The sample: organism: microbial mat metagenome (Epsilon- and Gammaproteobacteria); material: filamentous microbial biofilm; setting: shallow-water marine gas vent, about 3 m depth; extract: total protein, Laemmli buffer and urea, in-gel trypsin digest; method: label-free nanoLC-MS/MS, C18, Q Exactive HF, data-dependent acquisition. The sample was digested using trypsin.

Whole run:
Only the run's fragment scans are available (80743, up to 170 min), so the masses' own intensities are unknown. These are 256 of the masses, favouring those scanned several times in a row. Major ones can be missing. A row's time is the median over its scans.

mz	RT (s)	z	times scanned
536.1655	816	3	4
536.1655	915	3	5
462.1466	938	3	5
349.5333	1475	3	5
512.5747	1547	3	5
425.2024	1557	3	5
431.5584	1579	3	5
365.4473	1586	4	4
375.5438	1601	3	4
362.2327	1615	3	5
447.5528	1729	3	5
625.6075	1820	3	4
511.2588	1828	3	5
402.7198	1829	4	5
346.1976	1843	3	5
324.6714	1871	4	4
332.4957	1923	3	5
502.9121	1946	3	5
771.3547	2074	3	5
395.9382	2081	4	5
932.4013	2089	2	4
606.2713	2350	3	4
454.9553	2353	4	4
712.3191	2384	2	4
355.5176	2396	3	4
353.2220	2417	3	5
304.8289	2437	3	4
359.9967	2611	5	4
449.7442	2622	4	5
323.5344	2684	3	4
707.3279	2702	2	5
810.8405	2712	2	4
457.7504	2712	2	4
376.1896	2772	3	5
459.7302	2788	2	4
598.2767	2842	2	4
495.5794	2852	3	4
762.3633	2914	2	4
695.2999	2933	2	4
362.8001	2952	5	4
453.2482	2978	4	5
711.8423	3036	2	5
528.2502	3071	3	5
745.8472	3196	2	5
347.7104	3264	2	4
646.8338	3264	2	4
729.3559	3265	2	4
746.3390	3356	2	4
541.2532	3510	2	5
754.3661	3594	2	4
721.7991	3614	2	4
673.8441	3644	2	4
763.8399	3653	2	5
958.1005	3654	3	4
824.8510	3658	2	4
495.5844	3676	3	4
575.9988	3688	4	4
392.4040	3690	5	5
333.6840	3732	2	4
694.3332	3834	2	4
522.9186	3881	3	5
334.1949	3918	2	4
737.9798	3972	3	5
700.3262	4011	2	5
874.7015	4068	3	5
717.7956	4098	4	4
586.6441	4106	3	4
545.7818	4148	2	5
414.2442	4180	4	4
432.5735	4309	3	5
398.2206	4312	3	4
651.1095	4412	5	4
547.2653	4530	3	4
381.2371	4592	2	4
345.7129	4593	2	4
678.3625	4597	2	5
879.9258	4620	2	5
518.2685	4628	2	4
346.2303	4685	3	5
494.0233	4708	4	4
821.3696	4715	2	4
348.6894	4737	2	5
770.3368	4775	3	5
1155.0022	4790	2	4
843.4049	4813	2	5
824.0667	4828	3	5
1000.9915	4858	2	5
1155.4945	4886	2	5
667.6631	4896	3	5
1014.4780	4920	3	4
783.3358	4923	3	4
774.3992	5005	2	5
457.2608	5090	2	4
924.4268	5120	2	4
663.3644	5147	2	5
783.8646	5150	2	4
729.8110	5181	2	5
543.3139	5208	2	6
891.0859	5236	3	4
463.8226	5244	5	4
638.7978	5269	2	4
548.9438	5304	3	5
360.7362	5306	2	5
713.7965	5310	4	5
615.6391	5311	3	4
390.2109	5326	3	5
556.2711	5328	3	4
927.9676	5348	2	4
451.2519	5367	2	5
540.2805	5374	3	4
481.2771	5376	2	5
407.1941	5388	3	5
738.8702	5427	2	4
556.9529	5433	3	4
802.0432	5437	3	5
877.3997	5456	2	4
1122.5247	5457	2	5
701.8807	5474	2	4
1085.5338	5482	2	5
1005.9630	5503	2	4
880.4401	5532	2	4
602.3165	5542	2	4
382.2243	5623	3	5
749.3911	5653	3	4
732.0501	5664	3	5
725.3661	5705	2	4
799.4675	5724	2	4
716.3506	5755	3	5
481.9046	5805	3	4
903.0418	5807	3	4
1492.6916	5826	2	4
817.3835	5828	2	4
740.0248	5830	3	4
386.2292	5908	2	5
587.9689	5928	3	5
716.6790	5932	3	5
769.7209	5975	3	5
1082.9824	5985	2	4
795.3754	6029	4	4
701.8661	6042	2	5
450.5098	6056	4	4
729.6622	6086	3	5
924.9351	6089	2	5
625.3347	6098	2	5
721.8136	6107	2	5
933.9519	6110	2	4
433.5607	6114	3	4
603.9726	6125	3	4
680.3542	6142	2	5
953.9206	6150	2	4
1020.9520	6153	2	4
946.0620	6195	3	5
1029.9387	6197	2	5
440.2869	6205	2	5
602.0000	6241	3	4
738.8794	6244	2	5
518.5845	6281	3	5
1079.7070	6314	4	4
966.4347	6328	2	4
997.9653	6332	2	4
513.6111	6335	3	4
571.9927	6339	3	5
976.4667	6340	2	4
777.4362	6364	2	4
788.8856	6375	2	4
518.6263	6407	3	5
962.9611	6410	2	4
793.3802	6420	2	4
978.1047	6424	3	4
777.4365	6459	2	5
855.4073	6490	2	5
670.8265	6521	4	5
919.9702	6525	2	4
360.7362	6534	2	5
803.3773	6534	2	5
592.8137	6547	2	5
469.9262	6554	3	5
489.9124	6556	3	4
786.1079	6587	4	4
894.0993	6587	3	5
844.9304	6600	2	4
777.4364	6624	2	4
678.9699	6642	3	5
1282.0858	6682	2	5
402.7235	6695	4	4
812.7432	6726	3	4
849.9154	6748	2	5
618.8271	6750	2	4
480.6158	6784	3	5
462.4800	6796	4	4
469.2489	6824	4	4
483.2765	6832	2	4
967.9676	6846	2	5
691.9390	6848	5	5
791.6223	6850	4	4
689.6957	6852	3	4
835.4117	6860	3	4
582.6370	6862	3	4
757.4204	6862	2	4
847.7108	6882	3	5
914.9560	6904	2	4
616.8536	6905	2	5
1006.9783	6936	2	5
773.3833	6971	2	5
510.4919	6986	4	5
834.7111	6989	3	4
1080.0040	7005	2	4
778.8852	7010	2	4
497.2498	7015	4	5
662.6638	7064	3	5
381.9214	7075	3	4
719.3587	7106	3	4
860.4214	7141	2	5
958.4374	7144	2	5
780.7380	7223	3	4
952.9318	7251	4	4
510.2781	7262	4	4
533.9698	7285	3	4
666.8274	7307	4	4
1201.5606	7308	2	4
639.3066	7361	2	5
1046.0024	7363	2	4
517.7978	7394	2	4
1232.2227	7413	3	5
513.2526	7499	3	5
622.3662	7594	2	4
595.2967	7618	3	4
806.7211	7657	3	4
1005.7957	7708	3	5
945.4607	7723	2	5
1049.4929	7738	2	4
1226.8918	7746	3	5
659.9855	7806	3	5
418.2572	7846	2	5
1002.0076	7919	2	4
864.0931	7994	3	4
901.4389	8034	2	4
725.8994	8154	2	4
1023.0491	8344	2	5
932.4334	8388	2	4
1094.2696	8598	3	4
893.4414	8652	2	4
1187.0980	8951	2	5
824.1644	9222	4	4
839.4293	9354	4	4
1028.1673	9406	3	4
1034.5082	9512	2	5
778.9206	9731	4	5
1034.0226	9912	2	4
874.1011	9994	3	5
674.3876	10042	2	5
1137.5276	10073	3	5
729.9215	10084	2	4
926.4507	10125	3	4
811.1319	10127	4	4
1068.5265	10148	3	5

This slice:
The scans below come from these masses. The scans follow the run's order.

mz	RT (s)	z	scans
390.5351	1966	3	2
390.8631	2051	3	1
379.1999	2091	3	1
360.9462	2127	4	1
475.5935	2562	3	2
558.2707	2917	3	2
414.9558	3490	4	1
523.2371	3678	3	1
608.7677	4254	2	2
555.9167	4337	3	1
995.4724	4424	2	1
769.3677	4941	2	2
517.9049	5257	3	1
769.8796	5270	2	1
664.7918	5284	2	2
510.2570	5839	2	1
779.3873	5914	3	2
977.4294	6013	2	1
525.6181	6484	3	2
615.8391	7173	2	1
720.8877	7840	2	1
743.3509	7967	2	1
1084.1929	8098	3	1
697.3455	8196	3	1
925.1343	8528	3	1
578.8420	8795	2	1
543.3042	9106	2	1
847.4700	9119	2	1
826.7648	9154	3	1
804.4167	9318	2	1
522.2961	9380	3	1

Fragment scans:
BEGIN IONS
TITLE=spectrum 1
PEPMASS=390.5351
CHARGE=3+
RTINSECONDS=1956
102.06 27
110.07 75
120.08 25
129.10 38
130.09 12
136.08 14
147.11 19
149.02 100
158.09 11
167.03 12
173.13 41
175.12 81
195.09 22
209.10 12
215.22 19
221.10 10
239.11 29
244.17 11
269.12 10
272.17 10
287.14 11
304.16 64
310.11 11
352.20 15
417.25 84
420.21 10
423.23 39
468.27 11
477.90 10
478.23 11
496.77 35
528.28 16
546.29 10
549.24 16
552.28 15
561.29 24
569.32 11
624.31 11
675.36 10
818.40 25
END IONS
Shortlist:
1) LTHANSEIER (99%)
Fragment matches: E immonium = 102.06; H immonium = 110.07; y1-NH3 = 158.09; y1 = 175.12; int(HA) = 209.10; int(TH-H2O) = 221.10; int(TH) = 239.11; y2-NH3 = 287.14; y2 = 304.16; b3 = 352.20; y3 = 417.25; b4 = 423.23; y8++ = 478.23; y4-H2O = 528.28; y4 = 546.29; b6 = 624.31; y7 = 818.40

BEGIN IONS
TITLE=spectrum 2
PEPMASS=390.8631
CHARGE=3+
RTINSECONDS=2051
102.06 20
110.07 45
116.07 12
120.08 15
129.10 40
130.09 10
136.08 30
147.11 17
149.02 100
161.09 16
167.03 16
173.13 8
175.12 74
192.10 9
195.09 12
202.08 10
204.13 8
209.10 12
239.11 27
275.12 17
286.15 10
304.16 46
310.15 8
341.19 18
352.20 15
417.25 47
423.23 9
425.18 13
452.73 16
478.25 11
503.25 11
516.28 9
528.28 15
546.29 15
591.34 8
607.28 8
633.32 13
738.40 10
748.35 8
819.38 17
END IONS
Against scan 1, this peptide measures about 0.98 Da heavier. Shared peaks include scan 1's b3, b4, y1, y2, y3 and y4. Shifted by that mass: that scan's y7 to 819.38.
Shortlist:
1) LTHAN(+0.98)SEIER (99%)
Fragment matches: E immonium = 102.06; H immonium = 110.07; y1 = 175.12; int(HA) = 209.10; int(TH) = 239.11; y2-H2O = 286.15; y2 = 304.16; int(THA) = 310.15; b3 = 352.20; y3 = 417.25; b4 = 423.23; int(THAN(+0.98)) = 425.18; y4-H2O = 528.28; y4 = 546.29; b6-H2O = 607.28; y5 = 633.32; y6 = 748.35; y7 = 819.38

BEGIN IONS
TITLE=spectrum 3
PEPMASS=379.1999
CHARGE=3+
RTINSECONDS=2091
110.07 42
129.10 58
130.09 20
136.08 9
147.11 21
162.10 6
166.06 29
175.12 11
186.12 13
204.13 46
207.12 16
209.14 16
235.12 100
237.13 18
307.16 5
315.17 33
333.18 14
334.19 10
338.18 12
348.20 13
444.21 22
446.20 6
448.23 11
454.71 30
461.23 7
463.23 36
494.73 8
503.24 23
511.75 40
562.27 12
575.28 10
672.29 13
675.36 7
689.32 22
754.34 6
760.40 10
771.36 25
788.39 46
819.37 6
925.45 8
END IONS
Shortlist:
1) LPHVNNQEGK (99%)
Fragment matches: H immonium = 110.07; y1-H2O = 129.10; y1-NH3 = 130.09; y1 = 147.11; y2-H2O = 186.12; y2 = 204.13; int(PH-CO) = 207.12; int(HV-CO) = 209.14; int(PH) = 235.12; int(HV) = 237.13; y3-H2O = 315.17; y3 = 333.18; int(PHV) = 334.19; b6++ = 338.18; b3 = 348.20; y4-NH3 = 444.21; int(PHVN) = 448.23; y8-NH3++ = 454.71; y4 = 461.23; y8++ = 463.23; y9-NH3++ = 503.24; y9++ = 511.75; int(PHVNN) = 562.27; y5 = 575.28; y6-NH3 = 672.29; b6 = 675.36; y6 = 689.32; y7-NH3 = 771.36; y7 = 788.39; y8 = 925.45

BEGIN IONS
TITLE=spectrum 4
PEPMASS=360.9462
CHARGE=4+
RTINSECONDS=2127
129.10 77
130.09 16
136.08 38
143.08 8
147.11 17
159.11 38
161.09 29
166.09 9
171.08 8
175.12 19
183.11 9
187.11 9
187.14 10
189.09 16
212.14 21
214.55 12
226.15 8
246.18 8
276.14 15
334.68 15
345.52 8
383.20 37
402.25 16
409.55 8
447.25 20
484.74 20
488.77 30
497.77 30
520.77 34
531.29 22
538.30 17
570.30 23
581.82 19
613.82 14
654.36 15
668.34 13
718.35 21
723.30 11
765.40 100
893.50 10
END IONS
Shortlist:
1) LTSVM(+15.99)KPHEVQR (99%)
Fragment matches: int(SV-CO) = 159.11; int(TS-CO) = 161.09; int(TS-H2O) = 171.08; y1 = 175.12; int(SV) = 187.11; a2 = 187.14; int(TS) = 189.09; int(KP) = 226.15; int(M(+15.99)K) = 276.14; y5++ = 334.68; y6++ = 383.20; y3 = 402.25; y10+++ = 409.55; y7++ = 447.25; y8-CH4SO++ = 488.77; y8++ = 520.77; y4 = 531.29; y9-CH4SO++ = 538.30; y9++ = 570.30; y10-CH4SO++ = 581.82; y10++ = 613.82; y5 = 668.34; y6 = 765.40; y7 = 893.50

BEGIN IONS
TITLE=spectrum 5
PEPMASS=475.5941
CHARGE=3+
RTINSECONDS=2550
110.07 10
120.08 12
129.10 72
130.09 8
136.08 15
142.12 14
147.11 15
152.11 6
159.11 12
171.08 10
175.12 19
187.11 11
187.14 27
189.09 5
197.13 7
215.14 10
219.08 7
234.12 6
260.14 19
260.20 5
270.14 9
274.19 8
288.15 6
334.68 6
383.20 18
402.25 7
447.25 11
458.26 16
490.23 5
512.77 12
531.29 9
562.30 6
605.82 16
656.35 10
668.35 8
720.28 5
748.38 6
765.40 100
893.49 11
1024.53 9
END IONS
Compared with scan 4, the neutral mass is about 16.00 Da lighter. Recurring here: scan 4's y3, y4, y5, y5++, y6, y6++, y7 and y7++. Shifted by that mass, divided by the ion's charge: scan 4's y8++ to 512.77, y9++ to 562.30, y10++ to 605.82.
Shortlist:
1) LTSVMKPHEVQR (99%)
Fragment matches: H immonium = 110.07; int(SV-CO) = 159.11; int(TS-H2O) = 171.08; y1 = 175.12; int(SV) = 187.11; a2 = 187.14; int(TS) = 189.09; b2-H2O = 197.13; b2 = 215.14; int(MK) = 260.14; int(TSV-H2O) = 270.14; int(TSV) = 288.15; y5++ = 334.68; y6++ = 383.20; y3 = 402.25; y7++ = 447.25; y8++ = 512.77; y4 = 531.29; y9++ = 562.30; y10++ = 605.82; y11++ = 656.35; y5 = 668.35; y6-NH3 = 748.38; y6 = 765.40; y7 = 893.49; y8 = 1024.53

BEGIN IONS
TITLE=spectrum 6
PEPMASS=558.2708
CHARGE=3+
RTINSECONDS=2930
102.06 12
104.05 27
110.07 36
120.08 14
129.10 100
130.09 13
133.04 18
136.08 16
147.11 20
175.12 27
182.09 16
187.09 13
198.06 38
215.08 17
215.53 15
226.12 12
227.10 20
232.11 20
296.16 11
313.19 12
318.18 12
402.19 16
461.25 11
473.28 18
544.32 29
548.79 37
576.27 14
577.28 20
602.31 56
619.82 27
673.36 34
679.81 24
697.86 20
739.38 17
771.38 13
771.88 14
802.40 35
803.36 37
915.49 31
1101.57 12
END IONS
Shortlist:
1) MM(+15.99)GVHGVK(+14.02)PEMQGNK (80%)
2) other (20%)
Fragment matches: E immonium = 102.06; M immonium = 104.05; H immonium = 110.07; y1-H2O = 129.10; y1-NH3 = 130.09; y1 = 147.11; b2-CH4SO = 215.08; y3 = 318.18; y7++ = 402.19; y5 = 577.28; y11++ = 619.82; y13++ = 697.86; y14-CH4SO++ = 739.38; y14++ = 771.38; y14++ iso1 = 771.88; y7 = 803.36; y10 = 1101.57

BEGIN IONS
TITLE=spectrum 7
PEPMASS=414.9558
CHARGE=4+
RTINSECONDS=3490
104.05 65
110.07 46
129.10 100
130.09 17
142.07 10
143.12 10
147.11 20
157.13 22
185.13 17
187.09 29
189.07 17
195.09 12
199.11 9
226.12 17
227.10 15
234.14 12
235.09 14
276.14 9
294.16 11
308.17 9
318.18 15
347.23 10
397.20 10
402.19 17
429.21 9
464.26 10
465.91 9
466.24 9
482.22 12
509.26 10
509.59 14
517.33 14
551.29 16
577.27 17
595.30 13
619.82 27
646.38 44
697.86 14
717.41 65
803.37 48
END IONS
Shortlist:
1) MMGVHGVK(+14.02)PEMQGNK (70%)
2) other (30%)
Fragment matches: M immonium = 104.05; H immonium = 110.07; y1-H2O = 129.10; y1-NH3 = 130.09; y1 = 147.11; a2 = 235.09; int(GVH) = 294.16; y3 = 318.18; y7++ = 402.19; y4-NH3 = 429.21; y14+++ = 509.26; y14+++ iso1 = 509.59; y10++ = 551.29; y5 = 577.27; y11++ = 619.82; y13++ = 697.86; y7 = 803.37

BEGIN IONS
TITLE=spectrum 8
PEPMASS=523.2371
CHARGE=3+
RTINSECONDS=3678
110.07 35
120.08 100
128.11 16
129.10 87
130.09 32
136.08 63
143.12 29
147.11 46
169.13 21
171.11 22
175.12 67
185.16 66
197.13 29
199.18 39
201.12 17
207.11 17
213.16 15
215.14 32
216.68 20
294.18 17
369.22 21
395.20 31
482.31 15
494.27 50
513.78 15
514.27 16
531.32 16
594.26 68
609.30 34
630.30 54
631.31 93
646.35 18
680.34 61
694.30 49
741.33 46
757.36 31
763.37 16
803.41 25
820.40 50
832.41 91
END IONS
Shortlist:
1) HEQGAAFM(+15.99)ADVYGR (99%)
Fragment matches: H immonium = 110.07; F immonium = 120.08; Y immonium = 136.08; y1 = 175.12; y3 = 395.20; y4 = 494.27; b6 = 594.26; y5 = 609.30; y6 = 680.34; b7 = 741.33; y7-CH4SO = 763.37

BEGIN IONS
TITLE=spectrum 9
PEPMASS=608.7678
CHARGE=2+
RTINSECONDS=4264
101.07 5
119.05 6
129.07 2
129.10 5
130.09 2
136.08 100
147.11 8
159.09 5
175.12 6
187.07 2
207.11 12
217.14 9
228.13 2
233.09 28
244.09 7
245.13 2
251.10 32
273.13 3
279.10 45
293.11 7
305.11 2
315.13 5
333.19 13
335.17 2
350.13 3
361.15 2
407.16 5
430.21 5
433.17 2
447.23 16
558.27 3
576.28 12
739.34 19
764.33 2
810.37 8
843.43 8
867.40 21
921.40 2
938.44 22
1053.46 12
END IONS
Shortlist:
1) YDAGAYENWK (99%)
Fragment matches: int(AG-CO) = 101.07; int(AG) = 129.07; y1-H2O = 129.10; y1-NH3 = 130.09; Y immonium = 136.08; y1 = 147.11; W immonium = 159.09; int(DA) = 187.07; int(EN) = 244.09; a2 = 251.10; b2 = 279.10; int(YE) = 293.11; int(DAGA) = 315.13; y2 = 333.19; b3 = 350.13; b4 = 407.16; y3-NH3 = 430.21; y3 = 447.23; y4-H2O = 558.27; y4 = 576.28; y5 = 739.34; y6 = 810.37; y7 = 867.40; y8-NH3 = 921.40; y8 = 938.44; y9 = 1053.46

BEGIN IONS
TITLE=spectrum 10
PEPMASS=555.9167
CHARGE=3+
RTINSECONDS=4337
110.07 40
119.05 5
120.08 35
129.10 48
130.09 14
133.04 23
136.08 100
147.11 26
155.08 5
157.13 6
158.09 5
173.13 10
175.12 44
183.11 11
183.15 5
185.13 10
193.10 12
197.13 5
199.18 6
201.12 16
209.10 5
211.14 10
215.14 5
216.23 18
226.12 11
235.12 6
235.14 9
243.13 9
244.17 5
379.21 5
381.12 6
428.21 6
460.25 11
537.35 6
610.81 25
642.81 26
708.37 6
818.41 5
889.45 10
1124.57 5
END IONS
Shortlist:
1) YGC(+57.02)PPHAGM(+15.99)AFGLDR picked at isotope +1 (35%)
2) other (65%)
Fragment matches: H immonium = 110.07; F immonium = 120.08; C(cam) immonium = 133.04; Y immonium = 136.08; y1-NH3 = 158.09; y1 = 175.12; a2 = 193.10; int(HA) = 209.10; int(PH) = 235.12; b3 = 381.12; y4 = 460.25; y12-CH4SO++ = 610.81; y12++ = 642.81; y8-CH4SO = 818.41; y9-CH4SO = 889.45

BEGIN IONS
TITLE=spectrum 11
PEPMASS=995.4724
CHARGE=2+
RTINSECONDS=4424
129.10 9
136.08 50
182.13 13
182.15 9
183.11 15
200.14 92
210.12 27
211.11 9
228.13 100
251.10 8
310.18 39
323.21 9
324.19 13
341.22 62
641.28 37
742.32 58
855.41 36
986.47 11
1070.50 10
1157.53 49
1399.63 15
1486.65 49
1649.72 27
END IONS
Shortlist: not identified

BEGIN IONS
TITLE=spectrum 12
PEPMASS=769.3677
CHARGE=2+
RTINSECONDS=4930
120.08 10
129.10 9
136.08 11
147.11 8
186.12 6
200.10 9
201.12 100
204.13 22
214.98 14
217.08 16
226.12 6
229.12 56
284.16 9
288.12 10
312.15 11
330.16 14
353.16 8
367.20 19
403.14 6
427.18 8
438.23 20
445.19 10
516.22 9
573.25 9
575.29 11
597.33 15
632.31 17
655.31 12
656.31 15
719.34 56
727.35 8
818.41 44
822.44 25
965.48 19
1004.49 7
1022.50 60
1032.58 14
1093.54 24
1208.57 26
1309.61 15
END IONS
Shortlist:
1) DLSEAGFVSGHAYGK (99%)
Fragment matches: F immonium = 120.08; y1-H2O = 129.10; Y immonium = 136.08; y1 = 147.11; y2-H2O = 186.12; a2 = 201.12; y2 = 204.13; int(SE) = 217.08; b2 = 229.12; int(SEA) = 288.12; int(LSE-H2O) = 312.15; int(LSE) = 330.16; int(SGHA) = 353.16; y3 = 367.20; b4-H2O = 427.18; y4 = 438.23; b4 = 445.19; b5 = 516.22; b6 = 573.25; y5 = 575.29; y6 = 632.31; y13++ = 655.31; y7 = 719.34; y8 = 818.41; y9 = 965.48; y10-H2O = 1004.49; y10 = 1022.50; y11 = 1093.54; y13 = 1309.61

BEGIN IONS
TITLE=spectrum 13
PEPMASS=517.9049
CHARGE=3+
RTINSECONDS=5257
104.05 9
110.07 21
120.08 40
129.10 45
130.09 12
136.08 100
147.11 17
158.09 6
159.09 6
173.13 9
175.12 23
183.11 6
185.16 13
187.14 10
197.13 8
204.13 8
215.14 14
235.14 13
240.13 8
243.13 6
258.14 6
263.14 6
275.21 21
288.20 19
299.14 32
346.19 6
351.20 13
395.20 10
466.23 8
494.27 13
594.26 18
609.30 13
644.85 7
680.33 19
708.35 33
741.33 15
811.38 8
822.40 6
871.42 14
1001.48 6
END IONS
Against scan 8, the neutral mass is about 16.00 Da lighter. The peaks in common include that scan's b6, b7, y1, y3, y4, y5 and y6.
Shortlist:
1) HEQGAAFMADVYGR (99%)
Fragment matches: M immonium = 104.05; H immonium = 110.07; F immonium = 120.08; Y immonium = 136.08; y1-NH3 = 158.09; y1 = 175.12; int(VY-CO) = 235.14; int(VY) = 263.14; y3 = 395.20; y4 = 494.27; b6 = 594.26; y5 = 609.30; y6 = 680.33; b7 = 741.33; y7 = 811.38

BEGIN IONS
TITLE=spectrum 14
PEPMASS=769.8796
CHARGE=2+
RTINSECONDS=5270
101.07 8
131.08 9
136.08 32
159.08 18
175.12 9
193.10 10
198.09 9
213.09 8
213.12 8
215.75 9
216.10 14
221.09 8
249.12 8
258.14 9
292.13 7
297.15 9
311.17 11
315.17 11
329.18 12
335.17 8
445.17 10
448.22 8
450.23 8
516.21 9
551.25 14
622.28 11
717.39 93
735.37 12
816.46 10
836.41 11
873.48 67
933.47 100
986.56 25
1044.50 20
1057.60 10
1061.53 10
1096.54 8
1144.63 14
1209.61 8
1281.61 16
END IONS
Shortlist:
1) SAVGYQPTLASEMGK (99%)
Fragment matches: Q immonium = 101.07; a2 = 131.08; Y immonium = 136.08; b2 = 159.08; int(GY-CO) = 193.10; int(GY) = 221.09; b3 = 258.14; int(YQ) = 292.13; b4-H2O = 297.15; b4 = 315.17; y3 = 335.17; int(VGYQ) = 448.22; y5 = 551.25; y6 = 622.28; y7 = 735.37; y8 = 836.41; y9 = 933.47; y10-NH3 = 1044.50; y10 = 1061.53; y12 = 1281.61

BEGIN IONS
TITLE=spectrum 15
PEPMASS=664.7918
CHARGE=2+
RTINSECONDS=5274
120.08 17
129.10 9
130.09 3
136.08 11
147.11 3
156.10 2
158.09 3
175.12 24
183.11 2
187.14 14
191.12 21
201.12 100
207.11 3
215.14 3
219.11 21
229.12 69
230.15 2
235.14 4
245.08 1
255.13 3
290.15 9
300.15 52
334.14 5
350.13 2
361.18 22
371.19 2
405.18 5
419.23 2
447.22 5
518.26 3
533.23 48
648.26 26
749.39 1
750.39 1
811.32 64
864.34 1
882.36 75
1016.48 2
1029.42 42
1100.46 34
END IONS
Shortlist:
1) DIAFAYDGDADR (99%)
Fragment matches: F immonium = 120.08; Y immonium = 136.08; y1-NH3 = 158.09; y1 = 175.12; int(AF-CO) = 191.12; a2 = 201.12; int(AF) = 219.11; b2 = 229.12; int(AFA) = 290.15; b3 = 300.15; int(AYD) = 350.13; y3 = 361.18; a4 = 419.23; b4 = 447.22; b5 = 518.26; y5 = 533.23; y6 = 648.26; y7 = 811.32; y8-H2O = 864.34; y8 = 882.36; y9 = 1029.42; y10 = 1100.46

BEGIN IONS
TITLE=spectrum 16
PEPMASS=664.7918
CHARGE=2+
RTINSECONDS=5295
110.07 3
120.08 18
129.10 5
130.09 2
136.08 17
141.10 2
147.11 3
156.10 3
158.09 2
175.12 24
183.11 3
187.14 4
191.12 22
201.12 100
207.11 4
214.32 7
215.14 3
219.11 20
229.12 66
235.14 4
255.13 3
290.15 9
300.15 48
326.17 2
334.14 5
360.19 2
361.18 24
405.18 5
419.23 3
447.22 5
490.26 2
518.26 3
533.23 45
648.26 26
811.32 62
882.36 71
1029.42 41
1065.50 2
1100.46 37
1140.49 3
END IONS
The same precursor as scan 15 and at about the same time. Recurring here: that scan's y1, y3, y5, y6, y7, y8, y9 and y10.
Shortlist:
1) DIAFAYDGDADR (99%)
Fragment matches: F immonium = 120.08; Y immonium = 136.08; y1-NH3 = 158.09; y1 = 175.12; int(AF-CO) = 191.12; a2 = 201.12; int(AF) = 219.11; b2 = 229.12; y2 = 290.15; b3 = 300.15; y3 = 361.18; a4 = 419.23; b4 = 447.22; a5 = 490.26; b5 = 518.26; y5 = 533.23; y6 = 648.26; y7 = 811.32; y8 = 882.36; y9 = 1029.42; y10 = 1100.46

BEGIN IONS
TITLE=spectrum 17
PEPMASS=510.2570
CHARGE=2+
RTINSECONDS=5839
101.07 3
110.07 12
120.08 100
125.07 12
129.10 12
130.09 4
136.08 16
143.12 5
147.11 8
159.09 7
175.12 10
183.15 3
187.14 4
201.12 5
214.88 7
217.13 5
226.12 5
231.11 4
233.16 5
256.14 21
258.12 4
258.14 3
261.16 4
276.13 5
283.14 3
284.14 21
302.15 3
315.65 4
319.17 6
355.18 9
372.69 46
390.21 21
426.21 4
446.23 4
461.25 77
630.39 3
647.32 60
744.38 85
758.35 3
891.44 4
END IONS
Shortlist:
1) GAFPWAASGR (99%)
Fragment matches: a2 = 101.07; F immonium = 120.08; W immonium = 159.09; y1 = 175.12; int(PW-CO) = 256.14; b3-H2O = 258.12; b3 = 276.13; int(PW) = 284.14; y3-NH3 = 302.15; y6-NH3++ = 315.65; y3 = 319.17; b4-H2O = 355.18; y7++ = 372.69; y4 = 390.21; int(PWAA) = 426.21; y8++ = 446.23; y5 = 461.25; y6 = 647.32; y7 = 744.38; y8 = 891.44

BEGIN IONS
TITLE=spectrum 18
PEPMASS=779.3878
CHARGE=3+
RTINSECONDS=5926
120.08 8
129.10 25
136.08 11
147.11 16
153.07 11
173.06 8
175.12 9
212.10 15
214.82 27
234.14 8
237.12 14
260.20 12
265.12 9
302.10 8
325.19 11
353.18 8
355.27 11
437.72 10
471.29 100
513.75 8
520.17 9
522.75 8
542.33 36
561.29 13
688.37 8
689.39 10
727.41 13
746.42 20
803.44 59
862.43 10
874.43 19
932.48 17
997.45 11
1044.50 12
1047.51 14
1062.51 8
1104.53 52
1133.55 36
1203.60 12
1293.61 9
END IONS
Shortlist: unidentified

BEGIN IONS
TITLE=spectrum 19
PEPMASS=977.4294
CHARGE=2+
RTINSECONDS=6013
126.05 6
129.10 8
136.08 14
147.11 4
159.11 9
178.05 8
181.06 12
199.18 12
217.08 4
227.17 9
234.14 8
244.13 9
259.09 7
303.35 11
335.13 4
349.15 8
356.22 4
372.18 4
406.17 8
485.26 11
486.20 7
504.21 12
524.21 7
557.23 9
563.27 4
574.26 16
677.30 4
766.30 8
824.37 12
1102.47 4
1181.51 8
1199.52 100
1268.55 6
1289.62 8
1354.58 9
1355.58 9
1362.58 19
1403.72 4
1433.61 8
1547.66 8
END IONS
Shortlist:
1) SVGYNAYPYDFNEASEK (98%)
Fragment matches: y1-H2O = 129.10; Y immonium = 136.08; y1 = 147.11; a2 = 159.11; int(SE) = 217.08; b3 = 244.13; int(GYN) = 335.13; int(YNA) = 349.15; int(GYNA) = 406.17; b5-NH3 = 504.21; y5 = 563.27; b6-H2O = 574.26; y6 = 677.30; int(PYDFNE) = 766.30; y7 = 824.37; y9 = 1102.47; y10-H2O = 1181.51; y10 = 1199.52; y11 = 1362.58; y12 = 1433.61; y13 = 1547.66

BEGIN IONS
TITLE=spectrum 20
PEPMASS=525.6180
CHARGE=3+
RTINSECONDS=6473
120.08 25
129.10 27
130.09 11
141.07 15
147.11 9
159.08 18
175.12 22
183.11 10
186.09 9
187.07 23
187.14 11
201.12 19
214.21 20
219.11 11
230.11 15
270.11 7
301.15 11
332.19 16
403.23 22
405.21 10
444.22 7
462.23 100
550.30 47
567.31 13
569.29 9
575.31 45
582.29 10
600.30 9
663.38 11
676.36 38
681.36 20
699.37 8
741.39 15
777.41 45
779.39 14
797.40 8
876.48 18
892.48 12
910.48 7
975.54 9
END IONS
Shortlist:
1) GETQAIVVTTLGTER (99%)
Fragment matches: a2 = 159.08; y1 = 175.12; int(VT-H2O) = 183.11; b2 = 187.07; int(VT) = 201.12; int(TQ) = 230.11; b3-H2O = 270.11; int(TQA) = 301.15; y3 = 405.21; y4-H2O = 444.22; y4 = 462.23; y5 = 575.31; b6-H2O = 582.29; b6 = 600.30; y6 = 676.36; b7-H2O = 681.36; b7 = 699.37; y7 = 777.41; y8 = 876.48; y9 = 975.54

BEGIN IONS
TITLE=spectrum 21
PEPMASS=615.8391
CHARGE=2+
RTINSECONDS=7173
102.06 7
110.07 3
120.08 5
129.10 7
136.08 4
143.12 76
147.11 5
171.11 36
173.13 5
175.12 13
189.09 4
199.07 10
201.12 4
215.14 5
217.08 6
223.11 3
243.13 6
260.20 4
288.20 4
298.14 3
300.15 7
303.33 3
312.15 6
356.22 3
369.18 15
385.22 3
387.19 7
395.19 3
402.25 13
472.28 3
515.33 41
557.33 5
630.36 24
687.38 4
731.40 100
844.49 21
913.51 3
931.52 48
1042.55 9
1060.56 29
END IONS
Shortlist:
1) GIESITDINLR (99%)
Fragment matches: E immonium = 102.06; a2 = 143.12; b2 = 171.11; int(SI-CO) = 173.13; y1 = 175.12; int(ES-CO) = 189.09; int(ES-H2O) = 199.07; int(SI) = 201.12; int(IT) = 215.14; int(ES) = 217.08; int(IE) = 243.13; y2 = 288.20; b3 = 300.15; b4-H2O = 369.18; y3-NH3 = 385.22; b4 = 387.19; y3 = 402.25; y4 = 515.33; y5 = 630.36; y6 = 731.40; y7 = 844.49; y8-H2O = 913.51; y8 = 931.52; y9-H2O = 1042.55; y9 = 1060.56

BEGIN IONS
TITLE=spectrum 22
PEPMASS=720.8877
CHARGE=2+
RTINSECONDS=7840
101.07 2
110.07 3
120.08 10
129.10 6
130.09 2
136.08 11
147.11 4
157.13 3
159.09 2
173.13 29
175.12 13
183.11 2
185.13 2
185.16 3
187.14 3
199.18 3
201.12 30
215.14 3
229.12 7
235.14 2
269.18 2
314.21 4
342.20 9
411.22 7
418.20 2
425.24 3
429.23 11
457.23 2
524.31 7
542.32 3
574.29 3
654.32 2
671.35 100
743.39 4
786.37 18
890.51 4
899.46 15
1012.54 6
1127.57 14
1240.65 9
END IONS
Shortlist:
1) TVIDLLDPGVQDR (99%)
Fragment matches: Q immonium = 101.07; a2 = 173.13; y1 = 175.12; b2-H2O = 183.11; b2 = 201.12; int(ID) = 229.12; b3 = 314.21; int(IDL) = 342.20; b4-H2O = 411.22; y3 = 418.20; b4 = 429.23; int(DLLD) = 457.23; b5-H2O = 524.31; b5 = 542.32; y5 = 574.29; y6-NH3 = 654.32; y6 = 671.35; y7 = 786.37; y8 = 899.46; y9 = 1012.54; y10 = 1127.57; y11 = 1240.65

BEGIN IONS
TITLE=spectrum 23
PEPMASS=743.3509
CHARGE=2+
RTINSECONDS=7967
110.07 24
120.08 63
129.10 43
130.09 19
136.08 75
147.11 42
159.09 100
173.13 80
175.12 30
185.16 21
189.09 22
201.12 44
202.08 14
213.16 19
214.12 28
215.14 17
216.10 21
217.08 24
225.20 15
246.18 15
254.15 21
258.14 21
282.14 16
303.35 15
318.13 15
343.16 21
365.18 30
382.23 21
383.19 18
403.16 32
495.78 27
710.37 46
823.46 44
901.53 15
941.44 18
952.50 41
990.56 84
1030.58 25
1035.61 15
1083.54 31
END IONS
Shortlist:
1) SEWMEIGTYIEK (98%)
Fragment matches: y1-H2O = 129.10; y1-NH3 = 130.09; Y immonium = 136.08; y1 = 147.11; W immonium = 159.09; a2 = 189.09; b2 = 217.08; y2-H2O = 258.14; b3 = 403.16; y6 = 710.37; y7 = 823.46; y8 = 952.50; y9 = 1083.54

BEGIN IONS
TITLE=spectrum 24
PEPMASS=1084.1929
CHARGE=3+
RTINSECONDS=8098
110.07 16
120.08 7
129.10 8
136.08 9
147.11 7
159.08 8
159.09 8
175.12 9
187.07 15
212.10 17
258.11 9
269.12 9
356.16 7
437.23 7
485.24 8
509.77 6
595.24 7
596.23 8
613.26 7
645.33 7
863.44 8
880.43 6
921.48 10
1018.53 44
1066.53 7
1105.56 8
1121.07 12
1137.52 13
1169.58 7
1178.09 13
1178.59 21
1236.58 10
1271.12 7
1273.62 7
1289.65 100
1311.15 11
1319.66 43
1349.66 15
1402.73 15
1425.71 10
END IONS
Shortlist:
1) GEASGPNPWNATTLEWHLPSSPPPLENHSK (90%)
Fragment matches: H immonium = 110.07; y1-H2O = 129.10; y1 = 147.11; a2 = 159.08; W immonium = 159.09; b2 = 187.07; int(PN) = 212.10; b3 = 258.11; int(GPN) = 269.12; int(SGPN) = 356.16; int(WHL) = 437.23; y4 = 485.24; y9++ = 509.77; b7-H2O = 595.24; b7-NH3 = 596.23; b7 = 613.26; y12++ = 645.33; y15++ = 863.44; y8 = 921.48; y9 = 1018.53; y10 = 1105.56; y20++ = 1121.07; y21-NH3++ = 1169.58; y21++ = 1178.09; y21++ iso1 = 1178.59; y22++ = 1271.12; y12 = 1289.65; y23-NH3++ = 1311.15; y23++ = 1319.66; y13 = 1402.73

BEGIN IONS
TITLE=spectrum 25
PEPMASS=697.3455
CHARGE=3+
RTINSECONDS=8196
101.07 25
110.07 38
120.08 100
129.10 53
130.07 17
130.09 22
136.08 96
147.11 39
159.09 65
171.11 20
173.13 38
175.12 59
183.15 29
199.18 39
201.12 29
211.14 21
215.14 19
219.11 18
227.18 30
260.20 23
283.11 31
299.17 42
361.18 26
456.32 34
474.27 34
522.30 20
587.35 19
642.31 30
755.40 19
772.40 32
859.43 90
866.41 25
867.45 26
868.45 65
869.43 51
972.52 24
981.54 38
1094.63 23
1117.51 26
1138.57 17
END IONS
Shortlist: unidentified

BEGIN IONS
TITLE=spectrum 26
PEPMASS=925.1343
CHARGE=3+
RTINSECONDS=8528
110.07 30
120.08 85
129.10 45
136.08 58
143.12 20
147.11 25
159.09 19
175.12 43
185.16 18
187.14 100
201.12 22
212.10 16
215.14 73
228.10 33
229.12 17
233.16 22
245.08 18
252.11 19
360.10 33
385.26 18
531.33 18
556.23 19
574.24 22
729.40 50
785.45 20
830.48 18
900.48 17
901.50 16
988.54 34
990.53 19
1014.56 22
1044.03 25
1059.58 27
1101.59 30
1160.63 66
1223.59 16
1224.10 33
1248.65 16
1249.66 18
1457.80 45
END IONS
Shortlist:
1) ITRDEVYIADEAFFSGTAAEVTPIR picked at isotope +2 (90%)
Fragment matches: F immonium = 120.08; Y immonium = 136.08; y1 = 175.12; a2 = 187.14; b2 = 215.14; y3 = 385.26; y7 = 785.45; b8 = 990.53; y10 = 1014.56; y11 = 1101.59; y12 = 1248.65; y12 iso1 = 1249.66

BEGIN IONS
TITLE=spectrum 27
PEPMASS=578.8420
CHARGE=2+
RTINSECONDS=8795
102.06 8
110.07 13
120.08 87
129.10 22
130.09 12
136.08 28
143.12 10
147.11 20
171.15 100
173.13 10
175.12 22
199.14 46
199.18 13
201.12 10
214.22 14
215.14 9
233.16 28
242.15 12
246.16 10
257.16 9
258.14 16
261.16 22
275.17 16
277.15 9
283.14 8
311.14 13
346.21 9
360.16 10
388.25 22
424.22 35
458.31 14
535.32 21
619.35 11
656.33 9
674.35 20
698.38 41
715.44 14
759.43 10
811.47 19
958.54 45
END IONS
Shortlist: unknown

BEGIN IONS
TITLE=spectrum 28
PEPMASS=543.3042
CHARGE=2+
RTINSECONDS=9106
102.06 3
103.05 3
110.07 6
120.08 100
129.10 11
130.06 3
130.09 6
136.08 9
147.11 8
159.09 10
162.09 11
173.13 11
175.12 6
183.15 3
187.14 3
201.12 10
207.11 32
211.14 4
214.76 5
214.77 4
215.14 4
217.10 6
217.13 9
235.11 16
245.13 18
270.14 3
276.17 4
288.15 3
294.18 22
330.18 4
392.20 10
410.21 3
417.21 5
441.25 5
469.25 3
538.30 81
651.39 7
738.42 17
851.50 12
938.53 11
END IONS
Shortlist:
1) FSLSIPFFK (99%)
Fragment matches: F immonium = 120.08; y1-H2O = 129.10; y1-NH3 = 130.09; y1 = 147.11; int(SL-CO) = 173.13; int(IP-CO) = 183.15; int(SL) = 201.12; a2 = 207.11; int(IP) = 211.14; b2-H2O = 217.10; int(PF-CO) = 217.13; b2 = 235.11; int(PF) = 245.13; int(SLS-H2O) = 270.14; y2-H2O = 276.17; int(SLS) = 288.15; y2 = 294.18; b3-H2O = 330.18; int(PFF) = 392.20; b4-H2O = 417.21; y3 = 441.25; y4 = 538.30; y5 = 651.39; y6 = 738.42; y7 = 851.50; y8 = 938.53

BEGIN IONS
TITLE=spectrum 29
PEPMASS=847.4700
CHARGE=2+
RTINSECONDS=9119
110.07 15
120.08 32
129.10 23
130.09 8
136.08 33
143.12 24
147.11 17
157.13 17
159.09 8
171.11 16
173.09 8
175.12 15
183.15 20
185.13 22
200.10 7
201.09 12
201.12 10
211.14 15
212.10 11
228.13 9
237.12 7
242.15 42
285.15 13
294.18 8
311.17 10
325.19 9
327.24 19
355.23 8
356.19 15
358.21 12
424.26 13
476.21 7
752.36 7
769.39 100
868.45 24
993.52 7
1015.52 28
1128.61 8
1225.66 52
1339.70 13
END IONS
Shortlist:
1) ALGLNPLFIPSNYFK (99%)
Fragment matches: F immonium = 120.08; y1-H2O = 129.10; y1-NH3 = 130.09; Y immonium = 136.08; int(LG-CO) = 143.12; y1 = 147.11; a2 = 157.13; int(LG) = 171.11; int(PL-CO) = 183.15; b2 = 185.13; int(PL) = 211.14; int(NP) = 212.10; int(LN) = 228.13; b3 = 242.15; int(GLN) = 285.15; y2 = 294.18; int(LNP) = 325.19; a4 = 327.24; b4 = 355.23; int(PLF) = 358.21; y7 = 868.45; y8 = 1015.52; y9 = 1128.61; y10 = 1225.66; y11 = 1339.70

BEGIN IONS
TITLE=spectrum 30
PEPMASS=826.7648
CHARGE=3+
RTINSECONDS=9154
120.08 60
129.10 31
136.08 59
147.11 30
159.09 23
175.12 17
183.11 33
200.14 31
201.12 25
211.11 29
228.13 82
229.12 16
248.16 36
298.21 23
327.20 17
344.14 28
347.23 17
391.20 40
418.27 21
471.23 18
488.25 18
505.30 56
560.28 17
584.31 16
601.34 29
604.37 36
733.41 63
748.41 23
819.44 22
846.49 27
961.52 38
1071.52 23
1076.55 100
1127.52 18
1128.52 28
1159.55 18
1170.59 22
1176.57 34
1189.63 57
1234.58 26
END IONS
Shortlist:
1) QVIM(+15.99)IFAGNEGLLDDIEVSAVTK (99%)
Fragment matches: F immonium = 120.08; y1-H2O = 129.10; y1 = 147.11; a2 = 200.14; y4-NH3++ = 201.12; b2-NH3 = 211.11; b2 = 228.13; int(LD) = 229.12; y2 = 248.16; int(LDD) = 344.14; y3 = 347.23; y4 = 418.27; b4-NH3 = 471.23; b4 = 488.25; y5 = 505.30; b5-NH3 = 584.31; b5 = 601.34; y6 = 604.37; y7 = 733.41; b6 = 748.41; b7 = 819.44; y8 = 846.49; y9 = 961.52; y10 = 1076.55; b11-NH3 = 1159.55; b11 = 1176.57; y11 = 1189.63

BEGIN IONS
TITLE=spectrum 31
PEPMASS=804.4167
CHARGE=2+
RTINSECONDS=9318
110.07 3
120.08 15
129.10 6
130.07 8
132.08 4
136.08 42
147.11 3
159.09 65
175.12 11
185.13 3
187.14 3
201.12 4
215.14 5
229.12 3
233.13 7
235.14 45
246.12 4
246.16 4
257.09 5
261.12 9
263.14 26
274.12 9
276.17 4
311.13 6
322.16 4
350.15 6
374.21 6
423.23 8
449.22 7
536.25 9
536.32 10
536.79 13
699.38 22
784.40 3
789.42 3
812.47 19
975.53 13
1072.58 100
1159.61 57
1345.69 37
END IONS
Shortlist:
1) VYWSPYLYIFSR(+14.02) (50%)
2) other (50%)
Fragment matches: F immonium = 120.08; Y immonium = 136.08; W immonium = 159.09; int(PY-CO) = 233.13; a2 = 235.14; int(WS-CO) = 246.12; int(PY) = 261.12; b2 = 263.14; int(WS) = 274.12; y2 = 276.17; int(YW-CO) = 322.16; int(YW) = 350.15; int(PYL) = 374.21; y3 = 423.23; b3 = 449.22; b4 = 536.25; y4 = 536.32; y8++ = 536.79; y5 = 699.38; y6 = 812.47; y7 = 975.53; y8 = 1072.58; y9 = 1159.61; y10 = 1345.69

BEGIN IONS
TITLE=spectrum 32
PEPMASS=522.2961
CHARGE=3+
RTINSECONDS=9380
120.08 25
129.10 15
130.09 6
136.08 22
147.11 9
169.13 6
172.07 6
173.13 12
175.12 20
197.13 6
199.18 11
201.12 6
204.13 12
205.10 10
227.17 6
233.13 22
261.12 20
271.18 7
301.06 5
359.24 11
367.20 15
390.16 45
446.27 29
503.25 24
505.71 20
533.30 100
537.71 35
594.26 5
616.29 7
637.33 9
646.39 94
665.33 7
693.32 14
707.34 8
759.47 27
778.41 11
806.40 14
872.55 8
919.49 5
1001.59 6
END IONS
Shortlist:
1) FGVPYELIISSALR (99%)
Fragment matches: F immonium = 120.08; Y immonium = 136.08; int(VP-CO) = 169.13; int(IS-CO) = 173.13; y1 = 175.12; int(VP) = 197.13; int(LI-CO) = 199.18; int(IS) = 201.12; b2 = 205.10; int(LI) = 227.17; int(PY-CO) = 233.13; int(PY) = 261.12; y2-NH3 = 271.18; y3 = 359.24; int(PYE) = 390.16; y4 = 446.27; int(PYEL) = 503.25; y5 = 533.30; y6 = 646.39; a6 = 665.33; b6 = 693.32; y7 = 759.47; a7 = 778.41; b7 = 806.40; y8 = 872.55; b8 = 919.49; y9 = 1001.59

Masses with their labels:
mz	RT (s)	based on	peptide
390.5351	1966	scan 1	LTHANSEIER
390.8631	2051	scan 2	LTHAN(+0.98)SEIER
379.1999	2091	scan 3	LPHVNNQEGK
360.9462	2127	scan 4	LTSVM(+15.99)KPHEVQR
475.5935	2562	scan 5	LTSVMKPHEVQR
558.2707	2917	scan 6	MM(+15.99)GVHGVK(+14.02)PEMQGNK (uncertain)
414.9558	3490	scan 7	MMGVHGVK(+14.02)PEMQGNK (uncertain)
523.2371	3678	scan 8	HEQGAAFM(+15.99)ADVYGR
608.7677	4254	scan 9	YDAGAYENWK
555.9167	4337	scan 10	YGC(+57.02)PPHAGM(+15.99)AFGLDR picked at isotope +1 (only a guess)
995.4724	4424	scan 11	unassigned
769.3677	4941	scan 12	DLSEAGFVSGHAYGK
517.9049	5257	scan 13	HEQGAAFMADVYGR
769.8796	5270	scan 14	SAVGYQPTLASEMGK
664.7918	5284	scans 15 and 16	DIAFAYDGDADR
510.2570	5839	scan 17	GAFPWAASGR
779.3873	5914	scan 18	unassigned
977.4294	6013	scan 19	SVGYNAYPYDFNEASEK
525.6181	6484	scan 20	GETQAIVVTTLGTER
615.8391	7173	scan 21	GIESITDINLR
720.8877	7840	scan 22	TVIDLLDPGVQDR
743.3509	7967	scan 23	SEWMEIGTYIEK
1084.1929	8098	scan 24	GEASGPNPWNATTLEWHLPSSPPPLENHSK
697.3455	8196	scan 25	unassigned
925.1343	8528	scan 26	ITRDEVYIADEAFFSGTAAEVTPIR picked at isotope +2
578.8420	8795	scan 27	unassigned
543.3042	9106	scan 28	FSLSIPFFK
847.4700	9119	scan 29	ALGLNPLFIPSNYFK
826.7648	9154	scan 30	QVIM(+15.99)IFAGNEGLLDDIEVSAVTK
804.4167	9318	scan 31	VYWSPYLYIFSR(+14.02) (uncertain)
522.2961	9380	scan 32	FGVPYELIISSALR